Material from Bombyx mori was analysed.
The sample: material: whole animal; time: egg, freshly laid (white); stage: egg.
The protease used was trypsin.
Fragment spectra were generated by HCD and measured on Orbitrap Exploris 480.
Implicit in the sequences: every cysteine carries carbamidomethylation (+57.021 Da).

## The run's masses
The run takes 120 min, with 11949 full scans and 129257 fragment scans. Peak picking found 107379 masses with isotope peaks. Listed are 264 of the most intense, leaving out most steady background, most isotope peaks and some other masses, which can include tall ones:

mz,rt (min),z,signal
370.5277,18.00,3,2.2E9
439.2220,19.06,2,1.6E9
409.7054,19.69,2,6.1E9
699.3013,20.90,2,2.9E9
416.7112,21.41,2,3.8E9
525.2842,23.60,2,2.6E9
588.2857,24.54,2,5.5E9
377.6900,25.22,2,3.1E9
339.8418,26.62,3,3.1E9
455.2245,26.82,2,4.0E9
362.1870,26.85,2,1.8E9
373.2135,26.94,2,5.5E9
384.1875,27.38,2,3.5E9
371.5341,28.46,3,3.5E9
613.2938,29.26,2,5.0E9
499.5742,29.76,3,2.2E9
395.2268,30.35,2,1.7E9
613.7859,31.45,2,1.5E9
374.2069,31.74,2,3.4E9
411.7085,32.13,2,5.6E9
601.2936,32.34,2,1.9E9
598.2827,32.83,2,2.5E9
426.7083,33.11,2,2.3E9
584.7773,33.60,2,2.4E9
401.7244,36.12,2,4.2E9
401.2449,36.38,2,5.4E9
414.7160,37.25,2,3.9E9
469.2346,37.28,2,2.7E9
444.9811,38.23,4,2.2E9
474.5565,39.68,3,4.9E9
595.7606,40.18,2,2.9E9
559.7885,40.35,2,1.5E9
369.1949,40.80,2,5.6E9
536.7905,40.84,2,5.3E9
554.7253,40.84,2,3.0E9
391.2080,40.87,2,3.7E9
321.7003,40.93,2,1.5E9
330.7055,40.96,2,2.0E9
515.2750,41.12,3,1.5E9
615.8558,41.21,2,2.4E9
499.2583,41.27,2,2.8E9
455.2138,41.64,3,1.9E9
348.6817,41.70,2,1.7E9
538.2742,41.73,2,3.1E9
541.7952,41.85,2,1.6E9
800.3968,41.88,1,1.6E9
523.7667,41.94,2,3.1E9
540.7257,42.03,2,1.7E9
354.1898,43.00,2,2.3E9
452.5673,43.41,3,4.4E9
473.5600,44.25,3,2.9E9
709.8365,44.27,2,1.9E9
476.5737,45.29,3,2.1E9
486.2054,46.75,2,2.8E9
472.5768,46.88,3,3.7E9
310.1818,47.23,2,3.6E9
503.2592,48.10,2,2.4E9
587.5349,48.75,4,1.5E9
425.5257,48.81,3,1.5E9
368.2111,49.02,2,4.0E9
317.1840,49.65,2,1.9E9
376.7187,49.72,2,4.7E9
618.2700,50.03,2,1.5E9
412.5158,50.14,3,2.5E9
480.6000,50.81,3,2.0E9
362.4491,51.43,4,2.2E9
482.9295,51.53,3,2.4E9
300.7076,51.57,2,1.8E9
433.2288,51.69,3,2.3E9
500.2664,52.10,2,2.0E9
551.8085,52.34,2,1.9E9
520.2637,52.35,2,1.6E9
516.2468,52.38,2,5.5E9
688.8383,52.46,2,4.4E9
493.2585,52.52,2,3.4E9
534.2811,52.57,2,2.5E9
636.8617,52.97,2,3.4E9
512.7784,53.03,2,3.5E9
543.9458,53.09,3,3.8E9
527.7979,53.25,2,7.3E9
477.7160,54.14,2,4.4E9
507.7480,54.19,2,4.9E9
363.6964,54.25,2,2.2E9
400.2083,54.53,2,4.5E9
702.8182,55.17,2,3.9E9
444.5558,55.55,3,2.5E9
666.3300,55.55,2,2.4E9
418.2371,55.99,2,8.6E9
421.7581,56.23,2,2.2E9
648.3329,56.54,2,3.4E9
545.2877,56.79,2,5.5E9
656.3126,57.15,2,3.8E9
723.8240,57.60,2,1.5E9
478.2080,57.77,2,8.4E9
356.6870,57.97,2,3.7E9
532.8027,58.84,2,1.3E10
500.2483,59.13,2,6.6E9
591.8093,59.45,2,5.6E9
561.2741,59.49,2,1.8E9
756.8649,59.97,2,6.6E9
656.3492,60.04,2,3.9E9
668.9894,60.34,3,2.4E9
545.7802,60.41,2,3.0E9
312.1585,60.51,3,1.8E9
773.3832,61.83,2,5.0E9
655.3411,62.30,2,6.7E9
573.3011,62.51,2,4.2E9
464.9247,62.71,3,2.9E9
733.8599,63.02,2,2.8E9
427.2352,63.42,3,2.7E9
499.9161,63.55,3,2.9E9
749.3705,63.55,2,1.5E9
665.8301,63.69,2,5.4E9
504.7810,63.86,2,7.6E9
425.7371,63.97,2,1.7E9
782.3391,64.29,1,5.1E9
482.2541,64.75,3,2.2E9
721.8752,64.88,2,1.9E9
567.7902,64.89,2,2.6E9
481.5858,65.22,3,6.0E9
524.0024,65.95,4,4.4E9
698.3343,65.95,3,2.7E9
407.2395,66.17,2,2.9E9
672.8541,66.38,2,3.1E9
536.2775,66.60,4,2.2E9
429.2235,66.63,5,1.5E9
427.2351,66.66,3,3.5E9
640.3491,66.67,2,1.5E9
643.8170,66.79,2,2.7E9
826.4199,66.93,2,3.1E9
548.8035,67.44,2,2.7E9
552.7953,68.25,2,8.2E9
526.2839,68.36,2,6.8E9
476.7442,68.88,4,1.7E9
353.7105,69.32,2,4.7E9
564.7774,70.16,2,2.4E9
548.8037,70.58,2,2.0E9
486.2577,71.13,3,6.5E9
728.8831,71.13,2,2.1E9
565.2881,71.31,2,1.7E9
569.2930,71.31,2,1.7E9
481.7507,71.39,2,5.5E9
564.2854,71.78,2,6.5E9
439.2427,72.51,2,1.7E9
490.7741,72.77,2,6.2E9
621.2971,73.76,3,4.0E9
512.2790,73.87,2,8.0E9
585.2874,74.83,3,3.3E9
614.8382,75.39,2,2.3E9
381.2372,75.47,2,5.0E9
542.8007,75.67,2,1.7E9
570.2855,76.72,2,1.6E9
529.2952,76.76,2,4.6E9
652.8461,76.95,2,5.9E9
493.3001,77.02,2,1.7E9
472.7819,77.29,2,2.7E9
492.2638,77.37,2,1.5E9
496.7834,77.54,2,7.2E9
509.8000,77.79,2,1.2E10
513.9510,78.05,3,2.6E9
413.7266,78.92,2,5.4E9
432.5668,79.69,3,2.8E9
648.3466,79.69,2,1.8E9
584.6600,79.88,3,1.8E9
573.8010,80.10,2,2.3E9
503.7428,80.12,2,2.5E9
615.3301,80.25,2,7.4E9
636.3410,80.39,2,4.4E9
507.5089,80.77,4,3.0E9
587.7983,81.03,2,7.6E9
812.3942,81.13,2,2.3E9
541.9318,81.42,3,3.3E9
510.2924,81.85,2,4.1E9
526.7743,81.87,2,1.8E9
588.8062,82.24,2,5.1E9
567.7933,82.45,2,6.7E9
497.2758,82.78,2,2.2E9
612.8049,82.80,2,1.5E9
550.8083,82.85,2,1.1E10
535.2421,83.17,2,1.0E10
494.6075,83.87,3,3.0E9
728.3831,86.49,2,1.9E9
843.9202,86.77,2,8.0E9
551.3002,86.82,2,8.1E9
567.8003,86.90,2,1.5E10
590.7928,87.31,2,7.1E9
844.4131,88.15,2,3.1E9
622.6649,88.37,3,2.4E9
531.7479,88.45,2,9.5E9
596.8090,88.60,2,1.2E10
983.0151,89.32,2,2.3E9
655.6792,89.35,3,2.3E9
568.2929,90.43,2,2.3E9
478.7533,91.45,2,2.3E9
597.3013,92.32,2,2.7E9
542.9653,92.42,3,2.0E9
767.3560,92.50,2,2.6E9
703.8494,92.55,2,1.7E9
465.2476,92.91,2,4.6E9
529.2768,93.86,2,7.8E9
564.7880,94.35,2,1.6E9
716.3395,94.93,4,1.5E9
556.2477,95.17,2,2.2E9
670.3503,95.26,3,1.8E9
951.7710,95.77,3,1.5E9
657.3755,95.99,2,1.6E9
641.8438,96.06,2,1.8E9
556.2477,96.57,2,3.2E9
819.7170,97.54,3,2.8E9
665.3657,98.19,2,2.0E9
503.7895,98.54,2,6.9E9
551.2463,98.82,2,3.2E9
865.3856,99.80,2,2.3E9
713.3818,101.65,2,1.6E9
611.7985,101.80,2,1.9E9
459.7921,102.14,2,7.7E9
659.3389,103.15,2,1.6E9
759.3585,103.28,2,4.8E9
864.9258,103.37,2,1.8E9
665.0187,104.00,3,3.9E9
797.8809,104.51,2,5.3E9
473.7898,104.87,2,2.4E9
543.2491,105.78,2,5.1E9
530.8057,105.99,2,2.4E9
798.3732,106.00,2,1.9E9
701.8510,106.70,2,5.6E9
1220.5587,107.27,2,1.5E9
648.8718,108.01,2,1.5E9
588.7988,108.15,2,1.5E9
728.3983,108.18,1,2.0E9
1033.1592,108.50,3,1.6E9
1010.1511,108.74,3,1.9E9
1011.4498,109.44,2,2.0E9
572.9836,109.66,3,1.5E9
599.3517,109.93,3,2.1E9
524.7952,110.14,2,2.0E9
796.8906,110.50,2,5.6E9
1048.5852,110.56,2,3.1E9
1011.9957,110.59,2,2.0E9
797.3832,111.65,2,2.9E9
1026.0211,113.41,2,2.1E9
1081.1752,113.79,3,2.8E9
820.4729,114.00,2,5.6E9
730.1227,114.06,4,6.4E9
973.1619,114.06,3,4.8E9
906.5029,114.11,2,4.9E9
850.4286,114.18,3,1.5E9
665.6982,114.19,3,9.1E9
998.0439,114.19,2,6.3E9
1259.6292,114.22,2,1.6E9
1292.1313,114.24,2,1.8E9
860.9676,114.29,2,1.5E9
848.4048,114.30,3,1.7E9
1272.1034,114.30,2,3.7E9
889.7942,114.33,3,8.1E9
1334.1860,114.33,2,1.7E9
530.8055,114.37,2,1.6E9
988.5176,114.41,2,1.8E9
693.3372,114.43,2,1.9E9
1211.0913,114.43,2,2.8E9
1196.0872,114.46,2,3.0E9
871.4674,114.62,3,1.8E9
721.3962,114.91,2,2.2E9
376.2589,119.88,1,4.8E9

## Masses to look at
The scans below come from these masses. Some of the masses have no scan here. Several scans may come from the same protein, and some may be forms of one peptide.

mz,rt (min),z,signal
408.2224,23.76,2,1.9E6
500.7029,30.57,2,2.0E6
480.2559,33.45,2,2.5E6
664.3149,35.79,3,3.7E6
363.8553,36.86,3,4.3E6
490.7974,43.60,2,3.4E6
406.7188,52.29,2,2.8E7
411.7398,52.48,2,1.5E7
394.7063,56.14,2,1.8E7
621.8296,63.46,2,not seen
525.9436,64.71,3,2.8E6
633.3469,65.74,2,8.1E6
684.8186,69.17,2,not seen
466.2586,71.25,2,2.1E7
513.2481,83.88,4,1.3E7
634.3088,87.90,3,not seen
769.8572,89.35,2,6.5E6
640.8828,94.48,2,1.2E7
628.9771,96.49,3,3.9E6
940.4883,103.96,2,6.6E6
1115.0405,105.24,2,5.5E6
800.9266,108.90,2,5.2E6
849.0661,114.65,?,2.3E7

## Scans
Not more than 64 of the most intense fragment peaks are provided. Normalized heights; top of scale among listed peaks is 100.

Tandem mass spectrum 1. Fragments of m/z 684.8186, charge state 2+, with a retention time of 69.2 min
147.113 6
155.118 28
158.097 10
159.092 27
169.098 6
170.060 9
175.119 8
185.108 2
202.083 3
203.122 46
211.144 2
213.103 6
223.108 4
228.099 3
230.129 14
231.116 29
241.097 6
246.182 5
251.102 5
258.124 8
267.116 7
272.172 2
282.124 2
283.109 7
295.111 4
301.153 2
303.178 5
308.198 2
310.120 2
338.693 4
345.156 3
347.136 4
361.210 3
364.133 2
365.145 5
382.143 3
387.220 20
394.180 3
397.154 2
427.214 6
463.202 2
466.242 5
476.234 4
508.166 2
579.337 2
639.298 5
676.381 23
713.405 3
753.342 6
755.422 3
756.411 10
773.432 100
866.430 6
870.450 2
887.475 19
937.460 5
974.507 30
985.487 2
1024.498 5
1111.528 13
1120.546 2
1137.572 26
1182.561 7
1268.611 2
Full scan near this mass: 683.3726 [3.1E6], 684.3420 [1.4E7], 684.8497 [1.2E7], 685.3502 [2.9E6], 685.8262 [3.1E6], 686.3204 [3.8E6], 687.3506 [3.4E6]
Call: WASSALNYDDVK [strong, 90%]
From: 1110059p08rik-like protein (732946, Q1HQ07)
Assigned peaks:
147.113: y1
246.182: y2
361.210: y3
476.234: y4
639.298: y5
753.342: y6
866.430: y7
937.460: y8
1024.498: y9
1111.528: y10
1182.561: y11
258.124: b2
345.156: b3
230.129: a2
159.092: immonium W

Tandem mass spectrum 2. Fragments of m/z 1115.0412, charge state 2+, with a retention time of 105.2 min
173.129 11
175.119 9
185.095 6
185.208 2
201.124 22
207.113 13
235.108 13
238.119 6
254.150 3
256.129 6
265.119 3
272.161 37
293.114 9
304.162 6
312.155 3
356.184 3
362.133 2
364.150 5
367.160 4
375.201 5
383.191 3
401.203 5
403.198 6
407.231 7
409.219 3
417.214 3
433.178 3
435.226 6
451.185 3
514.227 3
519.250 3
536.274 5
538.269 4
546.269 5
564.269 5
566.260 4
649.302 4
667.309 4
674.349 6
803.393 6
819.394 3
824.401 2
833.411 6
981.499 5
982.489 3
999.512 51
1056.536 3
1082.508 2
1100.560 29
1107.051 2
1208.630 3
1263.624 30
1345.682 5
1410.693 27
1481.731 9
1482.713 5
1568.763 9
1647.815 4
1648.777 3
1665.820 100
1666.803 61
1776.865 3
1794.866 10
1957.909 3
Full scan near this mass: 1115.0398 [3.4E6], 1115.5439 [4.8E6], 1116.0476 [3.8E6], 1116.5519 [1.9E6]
Call: SLAYEPSAFYTPVEQLEER [very strong, 99%]
From: Apoptosis-inducing factor 1, mitochondrial (A0A8R2R495)
Assigned peaks:
175.119: y1
304.162: y2
674.349: y5
803.393: y6
999.512: y8
1100.560: y9
1263.624: y10
1410.693: y11
1481.731: y12
1568.763: y13
1665.820: y14
833.411: y14++
1794.866: y15
1957.909: y16
201.124: b2
272.161: b3
435.226: b4
564.269: b5
819.394: b8
981.499: y8-H2O
982.489: y8-NH3
1647.815: y14-H2O
1648.777: y14-NH3
824.401: y14-H2O++
254.150: b3-H2O
417.214: b4-H2O
173.129: a2
407.231: a4
536.274: a5
207.113: internal AY-CO
235.108: internal AY
238.119: internal PSA-H2O
256.129: internal PSA
265.119: internal YT
293.114: internal YE
364.150: internal AYE
403.198: internal PSAF
566.260: internal PSAFY
667.309: internal PSAFYT

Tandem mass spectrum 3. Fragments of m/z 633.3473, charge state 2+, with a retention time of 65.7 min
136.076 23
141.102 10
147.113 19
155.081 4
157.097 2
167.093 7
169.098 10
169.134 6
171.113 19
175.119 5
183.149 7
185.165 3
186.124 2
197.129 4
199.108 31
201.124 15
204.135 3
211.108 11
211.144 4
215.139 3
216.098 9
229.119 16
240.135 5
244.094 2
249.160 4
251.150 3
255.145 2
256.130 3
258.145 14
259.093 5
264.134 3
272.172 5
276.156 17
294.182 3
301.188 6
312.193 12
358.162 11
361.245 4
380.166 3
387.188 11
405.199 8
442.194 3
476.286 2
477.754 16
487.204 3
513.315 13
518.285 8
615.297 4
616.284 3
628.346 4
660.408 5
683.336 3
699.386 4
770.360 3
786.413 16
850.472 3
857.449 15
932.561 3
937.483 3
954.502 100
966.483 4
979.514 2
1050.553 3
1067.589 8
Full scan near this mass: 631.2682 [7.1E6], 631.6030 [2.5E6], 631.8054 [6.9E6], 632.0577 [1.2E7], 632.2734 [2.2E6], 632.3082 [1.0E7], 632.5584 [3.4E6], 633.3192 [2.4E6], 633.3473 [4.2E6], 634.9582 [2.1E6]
Call: TPIPASADQLPR [very strong, 99%]
From: Apoptosis-inducing factor 1, mitochondrial (A0A8R2R495)
Assigned peaks:
175.119: y1
272.172: y2
513.315: y4
628.346: y5
699.386: y6
786.413: y7
857.449: y8
954.502: y9
477.754: y9++
1067.589: y10
199.108: b2
312.193: b3
255.145: y2-NH3
937.483: y9-NH3
1050.553: y10-NH3
294.182: b3-H2O
171.113: a2
141.102: internal PA-CO
169.098: internal PA
183.149: internal PI-CO
211.144: internal PI
216.098: internal DQ-CO
244.094: internal DQ
256.130: internal PAS
442.194: internal PASAD

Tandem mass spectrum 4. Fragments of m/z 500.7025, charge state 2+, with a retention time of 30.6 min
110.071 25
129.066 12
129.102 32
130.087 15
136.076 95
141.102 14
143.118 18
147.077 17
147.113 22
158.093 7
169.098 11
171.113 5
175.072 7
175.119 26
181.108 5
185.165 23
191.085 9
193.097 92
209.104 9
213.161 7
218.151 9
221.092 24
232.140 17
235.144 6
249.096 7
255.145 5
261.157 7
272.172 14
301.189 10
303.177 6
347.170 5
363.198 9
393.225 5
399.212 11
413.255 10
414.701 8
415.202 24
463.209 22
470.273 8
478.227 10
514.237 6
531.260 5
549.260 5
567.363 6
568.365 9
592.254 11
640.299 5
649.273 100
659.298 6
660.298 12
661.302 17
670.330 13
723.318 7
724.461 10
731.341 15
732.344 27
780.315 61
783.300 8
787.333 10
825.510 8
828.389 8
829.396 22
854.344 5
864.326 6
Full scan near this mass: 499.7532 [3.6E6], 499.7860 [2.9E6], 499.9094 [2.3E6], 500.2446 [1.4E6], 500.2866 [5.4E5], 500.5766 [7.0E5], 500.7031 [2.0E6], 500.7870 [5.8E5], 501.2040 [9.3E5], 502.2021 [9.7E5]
Call: GYMGECGAR [very strong, 99%]
From: alanine transaminase (A0A8R2LY49)
Assigned peaks:
175.119: y1
303.177: y3
463.209: y4
592.254: y5
649.273: y6
780.315: y7
221.092: b2
158.093: y1-NH3
193.097: a2
129.066: internal GA
136.076: immonium Y
Likely co-fragmented peptide: DRVVYGGNSADSTR, charge 3, m/z 499.57; its peaks: y3 363.198, b4 470.273, y4 478.227, y5 549.260

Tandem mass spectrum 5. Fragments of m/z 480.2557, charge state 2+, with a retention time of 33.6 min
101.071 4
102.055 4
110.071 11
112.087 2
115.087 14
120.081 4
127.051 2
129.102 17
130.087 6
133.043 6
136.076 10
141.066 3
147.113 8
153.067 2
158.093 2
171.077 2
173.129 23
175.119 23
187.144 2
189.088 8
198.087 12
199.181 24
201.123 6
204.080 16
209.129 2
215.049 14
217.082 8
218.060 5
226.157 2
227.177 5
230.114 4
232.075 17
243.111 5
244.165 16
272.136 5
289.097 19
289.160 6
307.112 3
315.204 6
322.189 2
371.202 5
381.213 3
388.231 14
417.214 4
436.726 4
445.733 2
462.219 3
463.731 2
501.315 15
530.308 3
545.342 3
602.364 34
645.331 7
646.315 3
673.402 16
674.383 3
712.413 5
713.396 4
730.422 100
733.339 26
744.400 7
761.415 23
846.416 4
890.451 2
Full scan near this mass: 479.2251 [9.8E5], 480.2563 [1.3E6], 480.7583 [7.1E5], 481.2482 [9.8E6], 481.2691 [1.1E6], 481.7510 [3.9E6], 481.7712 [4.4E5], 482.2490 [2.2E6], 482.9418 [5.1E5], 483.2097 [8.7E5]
Call: IISSEDAPK [very strong, 99%]
From: Apoptosis-inducing factor 1, mitochondrial (A0A8R2R495)
Assigned peaks:
147.113: y1
244.165: y2
315.204: y3
646.315: y6
733.339: y7
846.416: y8
227.177: b2
129.102: y1-H2O
130.087: y1-NH3
226.157: y2-H2O
199.181: a2
102.055: immonium E
Likely co-fragmented peptide: ACGATIVNR, charge 2, m/z 481.25; its peaks: y1 175.119, b2 232.075, b3 289.097, y2 289.160, y3 388.231, y4 501.315, y5 602.364, y6 673.402, y7 730.422, y8 890.451

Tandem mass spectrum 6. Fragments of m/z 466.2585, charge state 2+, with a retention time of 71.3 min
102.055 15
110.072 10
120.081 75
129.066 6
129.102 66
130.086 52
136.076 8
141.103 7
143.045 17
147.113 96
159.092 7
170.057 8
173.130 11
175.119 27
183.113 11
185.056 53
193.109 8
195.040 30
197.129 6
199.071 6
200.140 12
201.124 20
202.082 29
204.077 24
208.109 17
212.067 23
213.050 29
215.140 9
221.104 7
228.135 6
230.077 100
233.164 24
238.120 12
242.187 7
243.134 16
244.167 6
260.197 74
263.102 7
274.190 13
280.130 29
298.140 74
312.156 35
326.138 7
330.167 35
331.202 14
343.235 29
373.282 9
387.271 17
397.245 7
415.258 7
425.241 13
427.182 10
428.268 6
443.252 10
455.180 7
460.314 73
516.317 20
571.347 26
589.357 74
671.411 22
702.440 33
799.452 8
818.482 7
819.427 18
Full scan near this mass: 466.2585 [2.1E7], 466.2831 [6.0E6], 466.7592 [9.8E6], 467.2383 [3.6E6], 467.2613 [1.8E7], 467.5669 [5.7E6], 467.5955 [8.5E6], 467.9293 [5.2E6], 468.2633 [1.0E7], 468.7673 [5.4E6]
Call: DNIESIIK [very strong, 98%]
From: alanine transaminase (A0A8R2LY49)
Assigned peaks:
147.113: y1
260.197: y2
373.282: y3
460.314: y4
589.357: y5
702.440: y6
230.077: b2
129.102: y1-H2O
130.086: y1-NH3
242.187: y2-H2O
571.347: y5-H2O
799.452: y7-NH3
212.067: b2-H2O
213.050: b2-NH3
326.138: b3-NH3
455.180: b4-NH3
202.082: a2
173.130: internal SI-CO
183.113: internal SI-H2O
200.140: internal NI-CO
201.124: internal SI
215.140: internal IE-CO
228.135: internal NI
243.134: internal IE
312.156: internal IES-H2O
330.167: internal IES
443.252: internal IESI
102.055: immonium E

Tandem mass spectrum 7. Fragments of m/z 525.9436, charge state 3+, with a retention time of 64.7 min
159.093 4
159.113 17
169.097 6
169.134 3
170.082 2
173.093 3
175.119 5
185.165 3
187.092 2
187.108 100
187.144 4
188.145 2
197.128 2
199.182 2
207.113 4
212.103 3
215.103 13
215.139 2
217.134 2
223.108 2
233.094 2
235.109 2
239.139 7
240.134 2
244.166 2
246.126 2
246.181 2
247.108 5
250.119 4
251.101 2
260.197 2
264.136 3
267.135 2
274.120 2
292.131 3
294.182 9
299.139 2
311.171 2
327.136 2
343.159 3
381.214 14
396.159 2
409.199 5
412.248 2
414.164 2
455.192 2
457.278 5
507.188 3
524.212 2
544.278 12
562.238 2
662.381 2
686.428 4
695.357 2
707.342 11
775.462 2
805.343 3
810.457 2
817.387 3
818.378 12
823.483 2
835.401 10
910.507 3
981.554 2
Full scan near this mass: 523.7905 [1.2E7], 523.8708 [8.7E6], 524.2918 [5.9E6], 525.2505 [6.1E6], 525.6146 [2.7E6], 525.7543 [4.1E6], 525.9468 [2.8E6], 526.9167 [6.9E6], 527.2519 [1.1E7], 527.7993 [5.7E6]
Call: SVGSYTASHGIELVR [weak, 60%]
From: alanine transaminase (A0A8R2LY49), if the peptide is right
Assigned peaks:
175.119: y1
686.428: y6
823.483: y7
412.248: y7++
910.507: y8
981.554: y9
695.357: y13++
187.108: b2
169.097: b2-H2O
159.113: a2
173.093: internal TA

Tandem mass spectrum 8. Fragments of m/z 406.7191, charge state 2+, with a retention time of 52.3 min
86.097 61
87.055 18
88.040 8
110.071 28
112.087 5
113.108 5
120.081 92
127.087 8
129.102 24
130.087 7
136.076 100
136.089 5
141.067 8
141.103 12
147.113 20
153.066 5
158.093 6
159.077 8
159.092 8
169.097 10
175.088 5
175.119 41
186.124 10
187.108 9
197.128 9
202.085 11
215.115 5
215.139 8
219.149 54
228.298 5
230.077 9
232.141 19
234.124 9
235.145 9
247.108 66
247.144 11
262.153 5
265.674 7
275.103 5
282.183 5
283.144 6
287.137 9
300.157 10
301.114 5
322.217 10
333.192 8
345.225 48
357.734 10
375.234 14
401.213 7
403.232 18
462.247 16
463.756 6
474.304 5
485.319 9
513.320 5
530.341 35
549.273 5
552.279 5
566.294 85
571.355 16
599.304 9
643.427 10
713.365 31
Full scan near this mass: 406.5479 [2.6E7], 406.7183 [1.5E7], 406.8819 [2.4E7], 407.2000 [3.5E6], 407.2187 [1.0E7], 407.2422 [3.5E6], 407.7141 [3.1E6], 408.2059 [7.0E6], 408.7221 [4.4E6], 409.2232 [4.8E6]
Call: not identified

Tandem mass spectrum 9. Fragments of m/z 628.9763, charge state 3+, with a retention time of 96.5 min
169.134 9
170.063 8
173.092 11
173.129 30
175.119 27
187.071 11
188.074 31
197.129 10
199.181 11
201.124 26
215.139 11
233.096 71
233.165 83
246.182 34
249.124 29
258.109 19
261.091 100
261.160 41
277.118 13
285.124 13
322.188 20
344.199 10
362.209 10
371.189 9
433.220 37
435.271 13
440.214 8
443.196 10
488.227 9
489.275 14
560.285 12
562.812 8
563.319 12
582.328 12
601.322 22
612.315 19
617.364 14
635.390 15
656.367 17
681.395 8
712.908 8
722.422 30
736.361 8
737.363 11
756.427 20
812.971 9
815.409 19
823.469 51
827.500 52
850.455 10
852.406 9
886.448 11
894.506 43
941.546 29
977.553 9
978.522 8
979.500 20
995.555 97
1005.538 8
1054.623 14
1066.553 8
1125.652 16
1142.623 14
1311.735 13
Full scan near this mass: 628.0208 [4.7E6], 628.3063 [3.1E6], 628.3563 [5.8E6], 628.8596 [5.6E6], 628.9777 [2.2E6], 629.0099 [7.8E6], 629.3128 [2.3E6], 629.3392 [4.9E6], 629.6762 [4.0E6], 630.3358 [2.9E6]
Call: RAEMIVDAFNQMQGFK [strong, 90%]
From: alanine transaminase (A0A8R2LY49)
Assigned peaks:
852.406: y7
488.227: b4
815.409: b7
886.448: b8
Likely co-fragmented peptide: IFTATSSIIFR, charge 2, m/z 628.36; its peaks: y1 175.119, b2 261.160, y2 322.188, b3 362.209, y3 435.271, y5 635.390, y6 722.422, y7 823.469, y8 894.506, y9 995.555, y10 1142.623

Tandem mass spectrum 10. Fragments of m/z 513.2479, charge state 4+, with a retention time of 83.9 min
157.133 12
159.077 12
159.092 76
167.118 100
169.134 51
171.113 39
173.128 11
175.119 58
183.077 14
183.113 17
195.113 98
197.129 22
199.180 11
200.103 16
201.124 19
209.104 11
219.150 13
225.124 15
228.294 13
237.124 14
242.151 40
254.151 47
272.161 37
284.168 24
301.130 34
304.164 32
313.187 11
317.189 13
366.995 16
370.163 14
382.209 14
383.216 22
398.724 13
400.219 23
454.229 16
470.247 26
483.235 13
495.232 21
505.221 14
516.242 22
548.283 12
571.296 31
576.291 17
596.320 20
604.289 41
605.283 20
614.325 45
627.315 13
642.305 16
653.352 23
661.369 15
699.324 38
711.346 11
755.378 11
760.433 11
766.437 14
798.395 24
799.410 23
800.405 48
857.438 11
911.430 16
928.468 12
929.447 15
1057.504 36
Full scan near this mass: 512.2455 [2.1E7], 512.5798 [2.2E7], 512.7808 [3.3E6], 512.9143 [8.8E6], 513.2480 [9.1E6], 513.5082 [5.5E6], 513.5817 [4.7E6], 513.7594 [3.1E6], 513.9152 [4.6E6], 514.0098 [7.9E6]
Call: unidentified

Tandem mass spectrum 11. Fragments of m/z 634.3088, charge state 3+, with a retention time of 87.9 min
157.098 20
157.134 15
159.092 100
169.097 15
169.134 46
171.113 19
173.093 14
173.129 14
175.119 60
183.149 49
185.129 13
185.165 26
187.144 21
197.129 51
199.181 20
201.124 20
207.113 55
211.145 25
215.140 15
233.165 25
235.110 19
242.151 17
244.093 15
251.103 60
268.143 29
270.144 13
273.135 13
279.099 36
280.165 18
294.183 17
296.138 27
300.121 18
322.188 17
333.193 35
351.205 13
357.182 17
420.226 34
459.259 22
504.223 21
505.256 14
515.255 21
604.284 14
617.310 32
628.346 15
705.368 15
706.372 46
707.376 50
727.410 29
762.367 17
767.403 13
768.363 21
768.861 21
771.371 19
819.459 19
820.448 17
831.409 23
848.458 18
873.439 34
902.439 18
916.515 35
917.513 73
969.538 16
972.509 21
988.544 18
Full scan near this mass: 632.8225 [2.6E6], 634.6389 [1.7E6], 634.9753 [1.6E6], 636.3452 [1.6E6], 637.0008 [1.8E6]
Relative to scan 9, the neutral mass is about 16.00 Da heavier. Shifted by that mass: scan 9's b4 to 504.223, b7 to 831.409, b8 to 902.439.
Call: RAEM[Oxidation]IVDAFNQMQGFK [strong, 90%]
From: alanine transaminase (A0A8R2LY49)
Assigned peaks:
294.183: y2
351.205: y3
504.223: b4
617.310: b5
831.409: b7
902.439: b8
333.193: y3-H2O
767.403: b7-CH4SO

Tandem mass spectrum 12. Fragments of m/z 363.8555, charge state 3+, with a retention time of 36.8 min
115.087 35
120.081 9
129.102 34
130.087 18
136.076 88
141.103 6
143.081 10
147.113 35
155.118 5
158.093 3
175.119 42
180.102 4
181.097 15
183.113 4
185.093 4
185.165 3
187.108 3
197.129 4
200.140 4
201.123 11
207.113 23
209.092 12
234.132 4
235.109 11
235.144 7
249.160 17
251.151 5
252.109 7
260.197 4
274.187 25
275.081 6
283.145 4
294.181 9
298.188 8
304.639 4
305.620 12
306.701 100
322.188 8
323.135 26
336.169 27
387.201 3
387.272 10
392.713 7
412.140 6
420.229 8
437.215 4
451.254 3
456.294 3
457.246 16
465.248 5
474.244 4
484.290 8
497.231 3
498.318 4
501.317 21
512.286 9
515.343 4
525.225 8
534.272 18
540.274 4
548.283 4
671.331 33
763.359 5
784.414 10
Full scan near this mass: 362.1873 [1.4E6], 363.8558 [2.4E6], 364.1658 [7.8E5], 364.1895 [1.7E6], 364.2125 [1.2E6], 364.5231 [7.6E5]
Call: AAYIHNCLK [very strong, 99%]
From: 1110059p08rik-like protein (732946, Q1HQ07)
Assigned peaks:
147.113: y1
260.197: y2
420.229: y3
534.272: y4
671.331: y5
336.169: y5++
784.414: y6
392.713: y6++
474.244: y7++
143.081: b2
129.102: y1-H2O
130.087: y1-NH3
115.087: a2
412.140: internal HNC
525.225: internal IHNC
136.076: immonium Y

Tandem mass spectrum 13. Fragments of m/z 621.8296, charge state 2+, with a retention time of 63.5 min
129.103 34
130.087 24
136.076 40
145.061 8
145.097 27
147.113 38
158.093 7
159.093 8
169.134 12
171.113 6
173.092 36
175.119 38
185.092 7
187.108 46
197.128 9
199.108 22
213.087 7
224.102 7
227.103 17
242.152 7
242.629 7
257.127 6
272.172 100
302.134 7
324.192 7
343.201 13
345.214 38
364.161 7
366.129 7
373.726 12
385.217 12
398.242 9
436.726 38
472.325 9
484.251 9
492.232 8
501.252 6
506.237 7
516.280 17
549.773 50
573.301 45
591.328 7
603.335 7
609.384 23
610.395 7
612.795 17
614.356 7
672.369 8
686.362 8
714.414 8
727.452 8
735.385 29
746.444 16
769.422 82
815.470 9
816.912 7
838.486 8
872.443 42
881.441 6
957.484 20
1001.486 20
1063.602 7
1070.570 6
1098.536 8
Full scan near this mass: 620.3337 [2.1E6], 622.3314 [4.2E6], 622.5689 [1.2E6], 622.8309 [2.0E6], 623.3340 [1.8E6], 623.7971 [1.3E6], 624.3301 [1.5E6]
Call: TALGMPVGPGSQK [very strong, 99%]
From: PSP proline-rich domain-containing protein (A0A8R1WFC0)
Assigned peaks:
147.113: y1
516.280: y5
573.301: y6
672.369: y7
769.422: y8
385.217: y8++
957.484: y10
1070.570: y11
173.092: b2
343.201: b4
129.103: y1-H2O
130.087: y1-NH3
145.097: a2
242.152: internal ALG

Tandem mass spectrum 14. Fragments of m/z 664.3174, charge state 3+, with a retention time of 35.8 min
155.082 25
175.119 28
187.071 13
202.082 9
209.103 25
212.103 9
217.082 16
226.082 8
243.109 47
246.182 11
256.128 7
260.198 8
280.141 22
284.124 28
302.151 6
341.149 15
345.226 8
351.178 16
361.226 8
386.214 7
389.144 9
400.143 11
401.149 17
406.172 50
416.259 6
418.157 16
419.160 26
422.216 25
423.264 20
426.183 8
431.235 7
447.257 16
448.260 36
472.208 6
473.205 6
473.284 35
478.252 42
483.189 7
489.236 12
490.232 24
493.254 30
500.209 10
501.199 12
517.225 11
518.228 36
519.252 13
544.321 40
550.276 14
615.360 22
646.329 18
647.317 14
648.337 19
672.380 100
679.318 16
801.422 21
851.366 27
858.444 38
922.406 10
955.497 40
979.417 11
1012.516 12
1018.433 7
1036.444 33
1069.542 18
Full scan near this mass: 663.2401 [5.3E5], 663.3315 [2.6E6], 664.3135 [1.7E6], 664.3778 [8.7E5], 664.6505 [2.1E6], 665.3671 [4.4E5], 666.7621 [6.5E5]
Call: AHAAAAGEGDAGGPGEGAAGAAVR [very strong, 99%]
From: Apoptosis-inducing factor 1, mitochondrial (A0A8R2R495)
Assigned peaks:
175.119: y1
345.226: y3
416.259: y4
473.284: y5
544.321: y6
615.360: y7
672.380: y8
801.422: y9
858.444: y10
955.497: y11
478.252: y11++
1012.516: y12
1069.542: y13
209.103: b2
280.141: b3
351.178: b4
422.216: b5
493.254: b6
550.276: b7
679.318: b8
851.366: b10
426.183: b10++
922.406: b11
979.417: b12
1036.444: b13
1018.433: b13-H2O
155.082: internal GP
187.071: internal GE
212.103: internal GGP
284.124: internal PGE
341.149: internal GPGE

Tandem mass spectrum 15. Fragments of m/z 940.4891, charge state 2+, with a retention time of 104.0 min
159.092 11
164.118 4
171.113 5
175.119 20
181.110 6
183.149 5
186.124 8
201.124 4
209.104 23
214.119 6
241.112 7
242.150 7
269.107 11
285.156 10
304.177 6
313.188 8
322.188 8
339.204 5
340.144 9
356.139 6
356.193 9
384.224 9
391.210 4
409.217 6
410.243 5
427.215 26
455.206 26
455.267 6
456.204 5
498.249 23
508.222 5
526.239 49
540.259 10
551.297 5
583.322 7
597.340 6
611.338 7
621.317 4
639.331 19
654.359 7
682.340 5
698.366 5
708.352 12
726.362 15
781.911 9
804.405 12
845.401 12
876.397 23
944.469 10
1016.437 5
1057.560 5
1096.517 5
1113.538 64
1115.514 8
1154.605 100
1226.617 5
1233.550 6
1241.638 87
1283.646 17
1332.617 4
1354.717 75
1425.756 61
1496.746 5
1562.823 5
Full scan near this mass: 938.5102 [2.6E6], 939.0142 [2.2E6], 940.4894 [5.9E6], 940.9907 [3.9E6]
Call: AVAAAAAAGIPPDTFYAFR [very strong, 99%]
From: alanine transaminase (A0A8R2LY49)
Assigned peaks:
175.119: y1
322.188: y2
804.405: y6
1113.538: y9
1226.617: y10
1283.646: y11
1496.746: y14
171.113: b2
242.150: b3
313.188: b4
384.224: b5
455.267: b6
597.340: b8
654.359: b9
304.177: y2-H2O
1096.517: y9-NH3

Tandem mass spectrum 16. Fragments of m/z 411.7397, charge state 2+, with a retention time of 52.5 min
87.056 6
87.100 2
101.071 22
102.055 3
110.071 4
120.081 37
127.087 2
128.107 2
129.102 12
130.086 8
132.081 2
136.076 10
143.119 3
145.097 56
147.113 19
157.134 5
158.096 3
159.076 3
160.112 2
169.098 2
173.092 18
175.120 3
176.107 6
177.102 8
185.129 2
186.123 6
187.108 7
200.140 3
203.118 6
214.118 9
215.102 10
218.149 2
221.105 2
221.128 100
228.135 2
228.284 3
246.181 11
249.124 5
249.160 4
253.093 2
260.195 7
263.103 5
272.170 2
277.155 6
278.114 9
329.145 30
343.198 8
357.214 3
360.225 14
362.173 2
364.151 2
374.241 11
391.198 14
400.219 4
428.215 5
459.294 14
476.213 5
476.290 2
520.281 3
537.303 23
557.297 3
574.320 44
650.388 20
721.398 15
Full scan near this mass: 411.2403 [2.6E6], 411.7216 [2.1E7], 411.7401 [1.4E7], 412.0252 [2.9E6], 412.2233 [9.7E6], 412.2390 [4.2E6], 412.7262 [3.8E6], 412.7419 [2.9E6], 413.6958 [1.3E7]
Call: TAIYNLK [very strong, 99%]
From: 1110059p08rik-like protein (732946, Q1HQ07)
Assigned peaks:
147.113: y1
260.195: y2
374.241: y3
537.303: y4
650.388: y5
173.092: b2
129.102: y1-H2O
130.086: y1-NH3
357.214: y3-NH3
520.281: y4-NH3
145.097: a2
391.198: internal IYN
87.056: immonium N
136.076: immonium Y
Likely co-fragmented peptide: TFDVNVK, charge 2, m/z 411.72; its peaks: y2 246.181, b2 249.124, y3 360.225, b3 364.151, y4 459.294, y5 574.320

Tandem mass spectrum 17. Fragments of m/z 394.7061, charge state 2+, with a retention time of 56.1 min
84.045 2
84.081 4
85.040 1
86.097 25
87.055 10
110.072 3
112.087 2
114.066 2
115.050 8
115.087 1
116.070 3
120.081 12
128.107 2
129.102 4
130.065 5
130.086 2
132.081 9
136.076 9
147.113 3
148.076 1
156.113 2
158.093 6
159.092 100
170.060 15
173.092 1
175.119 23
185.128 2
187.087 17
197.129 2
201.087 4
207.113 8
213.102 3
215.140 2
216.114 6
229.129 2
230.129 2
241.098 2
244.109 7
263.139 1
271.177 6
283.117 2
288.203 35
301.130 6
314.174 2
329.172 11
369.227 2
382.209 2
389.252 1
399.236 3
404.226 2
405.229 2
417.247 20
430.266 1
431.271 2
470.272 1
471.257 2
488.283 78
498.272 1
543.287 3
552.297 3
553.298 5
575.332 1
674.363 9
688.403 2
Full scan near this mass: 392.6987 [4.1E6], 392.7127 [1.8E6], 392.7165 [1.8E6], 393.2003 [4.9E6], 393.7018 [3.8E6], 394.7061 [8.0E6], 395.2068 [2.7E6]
Call: GGWAELR [very strong, 98%]
From: alanine transaminase (A0A8R2LY49)
Assigned peaks:
175.119: y1
288.203: y2
417.247: y3
488.283: y4
674.363: y5
115.050: b2
301.130: b3
158.093: y1-NH3
271.177: y2-NH3
399.236: y3-H2O
470.272: y4-H2O
471.257: y4-NH3
329.172: y5-NH3++
283.117: b3-H2O
87.055: a2
173.092: internal AE-CO
201.087: internal AE
216.114: internal GW-CO
244.109: internal GW
314.174: internal AEL
84.045: immonium E-H2O
86.097: immonium L/I
112.087: immonium R-NH3
159.092: immonium W

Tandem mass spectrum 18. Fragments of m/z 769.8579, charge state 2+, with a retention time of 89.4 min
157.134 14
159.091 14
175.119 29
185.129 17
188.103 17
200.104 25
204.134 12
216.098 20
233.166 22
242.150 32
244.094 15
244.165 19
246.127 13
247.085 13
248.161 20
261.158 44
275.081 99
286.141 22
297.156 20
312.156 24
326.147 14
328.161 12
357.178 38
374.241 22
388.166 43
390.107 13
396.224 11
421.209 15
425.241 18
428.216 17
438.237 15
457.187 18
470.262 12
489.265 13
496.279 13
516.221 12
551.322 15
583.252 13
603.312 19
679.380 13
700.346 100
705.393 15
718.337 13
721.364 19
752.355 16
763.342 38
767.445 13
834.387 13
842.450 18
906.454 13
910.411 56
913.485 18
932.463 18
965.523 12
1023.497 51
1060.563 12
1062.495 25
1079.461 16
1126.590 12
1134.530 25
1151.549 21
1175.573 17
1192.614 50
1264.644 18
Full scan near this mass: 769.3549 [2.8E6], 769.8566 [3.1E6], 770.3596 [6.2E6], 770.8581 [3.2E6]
Call: NCLQLFCNDLGGK [very strong, 99%]
From: alanine transaminase (A0A8R2LY49)
Assigned peaks:
204.134: y2
261.158: y3
374.241: y4
489.265: y5
603.312: y6
763.342: y7
910.411: y8
1023.497: y9
1151.549: y10
1264.644: y11
275.081: b2
388.166: b3
516.221: b4
1134.530: y10-NH3
247.085: a2
286.141: internal DLG
390.107: internal CND

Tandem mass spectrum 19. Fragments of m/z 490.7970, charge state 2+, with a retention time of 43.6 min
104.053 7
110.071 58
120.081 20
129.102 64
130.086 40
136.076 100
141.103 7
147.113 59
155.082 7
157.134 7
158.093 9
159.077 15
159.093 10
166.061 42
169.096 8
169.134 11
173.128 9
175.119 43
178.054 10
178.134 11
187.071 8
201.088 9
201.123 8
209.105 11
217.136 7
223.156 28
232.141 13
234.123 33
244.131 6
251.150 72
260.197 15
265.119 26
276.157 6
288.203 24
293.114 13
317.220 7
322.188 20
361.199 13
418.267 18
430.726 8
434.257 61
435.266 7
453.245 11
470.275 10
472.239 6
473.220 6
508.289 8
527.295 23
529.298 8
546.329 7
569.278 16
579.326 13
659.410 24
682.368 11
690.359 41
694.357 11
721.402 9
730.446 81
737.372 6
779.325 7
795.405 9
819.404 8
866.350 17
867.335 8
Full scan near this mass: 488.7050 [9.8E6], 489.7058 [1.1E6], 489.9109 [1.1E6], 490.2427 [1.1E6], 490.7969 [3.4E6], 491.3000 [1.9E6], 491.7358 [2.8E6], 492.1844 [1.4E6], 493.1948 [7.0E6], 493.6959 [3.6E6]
Call: LHALQTGLK [very strong, 99%]
From: 1110059p08rik-like protein (732946, Q1HQ07)
Assigned peaks:
147.113: y1
260.197: y2
317.220: y3
418.267: y4
546.329: y5
659.410: y6
730.446: y7
434.257: y8++
251.150: b2
322.188: b3
721.402: b7
129.102: y1-H2O
130.086: y1-NH3
201.123: y4-NH3++
529.298: y5-NH3
223.156: a2
159.077: internal TG
209.105: internal HA
110.071: immonium H

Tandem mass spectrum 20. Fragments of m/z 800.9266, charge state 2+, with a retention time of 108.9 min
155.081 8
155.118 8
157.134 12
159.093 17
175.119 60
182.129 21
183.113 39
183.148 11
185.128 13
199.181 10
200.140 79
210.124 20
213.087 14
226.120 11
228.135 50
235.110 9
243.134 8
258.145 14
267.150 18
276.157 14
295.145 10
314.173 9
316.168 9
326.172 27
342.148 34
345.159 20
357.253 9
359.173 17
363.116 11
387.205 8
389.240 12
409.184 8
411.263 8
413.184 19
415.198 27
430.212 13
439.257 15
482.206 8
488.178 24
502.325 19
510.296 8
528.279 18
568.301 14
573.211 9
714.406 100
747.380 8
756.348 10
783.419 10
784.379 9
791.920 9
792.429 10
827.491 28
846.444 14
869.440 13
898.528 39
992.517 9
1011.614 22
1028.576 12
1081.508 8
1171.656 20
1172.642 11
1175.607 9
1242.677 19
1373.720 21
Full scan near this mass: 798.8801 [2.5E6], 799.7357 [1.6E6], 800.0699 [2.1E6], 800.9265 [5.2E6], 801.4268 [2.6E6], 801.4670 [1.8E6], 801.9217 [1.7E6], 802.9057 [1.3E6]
Call: QVMACLALPDLIEK [very strong, 99%]
From: alanine transaminase (A0A8R2LY49)
Assigned peaks:
276.157: y2
389.240: y3
502.325: y4
714.406: y6
827.491: y7
898.528: y8
1011.614: y9
1242.677: y11
1373.720: y12
228.135: b2
359.173: b3
430.212: b4
258.145: y2-H2O
210.124: b2-H2O
342.148: b3-NH3
413.184: b4-NH3
756.348: b7-H2O
869.440: b8-H2O
200.140: a2
791.920: prec-H2O++
157.134: internal LA-CO
185.128: internal LA
213.087: internal PD
243.134: internal IE
326.172: internal LPD
345.159: internal ACL
363.116: internal MAC
439.257: internal LPDL
568.301: internal PDLIE
792.429: prec-H2O++ isotope

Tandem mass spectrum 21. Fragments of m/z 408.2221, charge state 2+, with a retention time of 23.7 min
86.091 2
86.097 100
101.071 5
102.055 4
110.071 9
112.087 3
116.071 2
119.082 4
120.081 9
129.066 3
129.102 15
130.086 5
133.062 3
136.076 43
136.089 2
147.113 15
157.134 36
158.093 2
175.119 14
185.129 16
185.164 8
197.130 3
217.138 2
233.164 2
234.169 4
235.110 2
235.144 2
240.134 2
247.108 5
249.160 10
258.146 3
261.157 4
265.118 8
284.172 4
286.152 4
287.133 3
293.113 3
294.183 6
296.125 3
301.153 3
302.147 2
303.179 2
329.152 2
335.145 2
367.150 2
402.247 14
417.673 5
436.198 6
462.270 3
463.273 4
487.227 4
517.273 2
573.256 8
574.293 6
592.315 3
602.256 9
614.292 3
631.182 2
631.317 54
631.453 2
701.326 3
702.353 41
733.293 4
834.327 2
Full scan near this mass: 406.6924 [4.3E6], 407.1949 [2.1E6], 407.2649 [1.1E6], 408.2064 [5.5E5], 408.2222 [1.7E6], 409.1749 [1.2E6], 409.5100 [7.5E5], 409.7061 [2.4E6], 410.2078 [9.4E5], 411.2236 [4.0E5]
Call: LAGGDVQR [very strong, 99%]
From: Apoptosis-inducing factor 1, mitochondrial (A0A8R2R495)
Assigned peaks:
175.119: y1
303.179: y2
402.247: y3
517.273: y4
574.293: y5
631.317: y6
702.353: y7
185.129: b2
158.093: y1-NH3
286.152: y2-NH3
614.292: y6-NH3
157.134: a2
129.066: internal AG
86.097: immonium L/I
101.071: immonium Q
112.087: immonium R-NH3

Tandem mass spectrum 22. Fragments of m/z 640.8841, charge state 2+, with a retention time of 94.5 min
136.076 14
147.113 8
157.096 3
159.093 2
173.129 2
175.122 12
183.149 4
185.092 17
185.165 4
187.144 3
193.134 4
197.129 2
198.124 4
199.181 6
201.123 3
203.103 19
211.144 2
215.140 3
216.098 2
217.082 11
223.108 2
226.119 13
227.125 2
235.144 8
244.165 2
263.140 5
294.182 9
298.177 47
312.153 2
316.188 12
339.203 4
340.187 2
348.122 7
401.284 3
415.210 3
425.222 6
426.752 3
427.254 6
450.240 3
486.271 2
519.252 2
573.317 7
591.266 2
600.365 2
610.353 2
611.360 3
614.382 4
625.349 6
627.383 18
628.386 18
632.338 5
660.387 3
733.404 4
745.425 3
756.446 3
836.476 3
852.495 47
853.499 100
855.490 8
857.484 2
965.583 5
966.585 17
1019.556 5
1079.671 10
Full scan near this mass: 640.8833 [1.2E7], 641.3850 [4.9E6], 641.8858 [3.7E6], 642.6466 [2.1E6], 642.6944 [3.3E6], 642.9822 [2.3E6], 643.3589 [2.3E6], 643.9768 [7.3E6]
Call: TTILPQPELLR [very strong, 99%]
From: alanine transaminase (A0A8R2LY49)
Assigned peaks:
175.122: y1
401.284: y3
627.383: y5
852.495: y7
426.752: y7++
965.583: y8
203.103: b2
316.188: b3
610.353: y5-NH3
185.092: b2-H2O
298.177: b3-H2O
339.203: internal LPQ
340.187: internal PEL

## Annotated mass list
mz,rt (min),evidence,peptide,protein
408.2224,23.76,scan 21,LAGGDVQR,"Apoptosis-inducing factor 1, mitochondrial (A0A8R2R495)"
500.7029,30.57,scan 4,GYMGECGAR,alanine transaminase (A0A8R2LY49)
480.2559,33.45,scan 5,IISSEDAPK,"Apoptosis-inducing factor 1, mitochondrial (A0A8R2R495)"
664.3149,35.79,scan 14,AHAAAAGEGDAGGPGEGAAGAAVR,"Apoptosis-inducing factor 1, mitochondrial (A0A8R2R495)"
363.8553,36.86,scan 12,AAYIHNCLK,1110059p08rik-like protein (Q1HQ07)
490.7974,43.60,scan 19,LHALQTGLK,1110059p08rik-like protein (Q1HQ07)
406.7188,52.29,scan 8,unknown,-
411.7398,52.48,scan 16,TAIYNLK,1110059p08rik-like protein (Q1HQ07)
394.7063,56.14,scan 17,GGWAELR,alanine transaminase (A0A8R2LY49)
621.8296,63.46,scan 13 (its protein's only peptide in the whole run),TALGMPVGPGSQK,PSP proline-rich domain-containing protein (A0A8R1WFC0) (rests on one peptide)
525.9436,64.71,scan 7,SVGSYTASHGIELVR (uncertain),"alanine transaminase (A0A8R2LY49), if the peptide is right"
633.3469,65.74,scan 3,TPIPASADQLPR,"Apoptosis-inducing factor 1, mitochondrial (A0A8R2R495)"
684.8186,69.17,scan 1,WASSALNYDDVK,1110059p08rik-like protein (Q1HQ07)
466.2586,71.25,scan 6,DNIESIIK,alanine transaminase (A0A8R2LY49)
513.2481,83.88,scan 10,unknown,-
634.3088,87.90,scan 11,RAEM[Oxidation]IVDAFNQMQGFK,alanine transaminase (A0A8R2LY49)
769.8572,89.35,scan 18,NCLQLFCNDLGGK,alanine transaminase (A0A8R2LY49)
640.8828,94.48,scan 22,TTILPQPELLR,alanine transaminase (A0A8R2LY49)
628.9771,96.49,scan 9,RAEMIVDAFNQMQGFK,alanine transaminase (A0A8R2LY49)
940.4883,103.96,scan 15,AVAAAAAAGIPPDTFYAFR,alanine transaminase (A0A8R2LY49)
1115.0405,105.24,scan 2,SLAYEPSAFYTPVEQLEER,"Apoptosis-inducing factor 1, mitochondrial (A0A8R2R495)"
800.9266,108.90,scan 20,QVMACLALPDLIEK,alanine transaminase (A0A8R2LY49)
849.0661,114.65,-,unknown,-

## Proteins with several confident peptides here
- Scans 1, 12, 16 and 19: 4 peptides of 1110059p08rik-like protein (732946, Q1HQ07). These scans cover residues 37-45, 147-155 and 280-298 of its 311 residues.
- Scans 2, 3, 5, 14 and 21: 5 peptides of Apoptosis-inducing factor 1, mitochondrial (A0A8R2R495). These scans cover residues 118-126, 134-145, 220-238, 315-322 and 543-566 of its 630 residues.
- Scans 4, 6, 9, 11, 15, 17, 18, 20 and 22: 8 peptides of alanine transaminase (A0A8R2LY49). These scans cover residues 105-118, 186-198, 273-280, 334-349, 408-423, 443-461 and 487-497 of its 516 residues. Scan 7 may belong here too.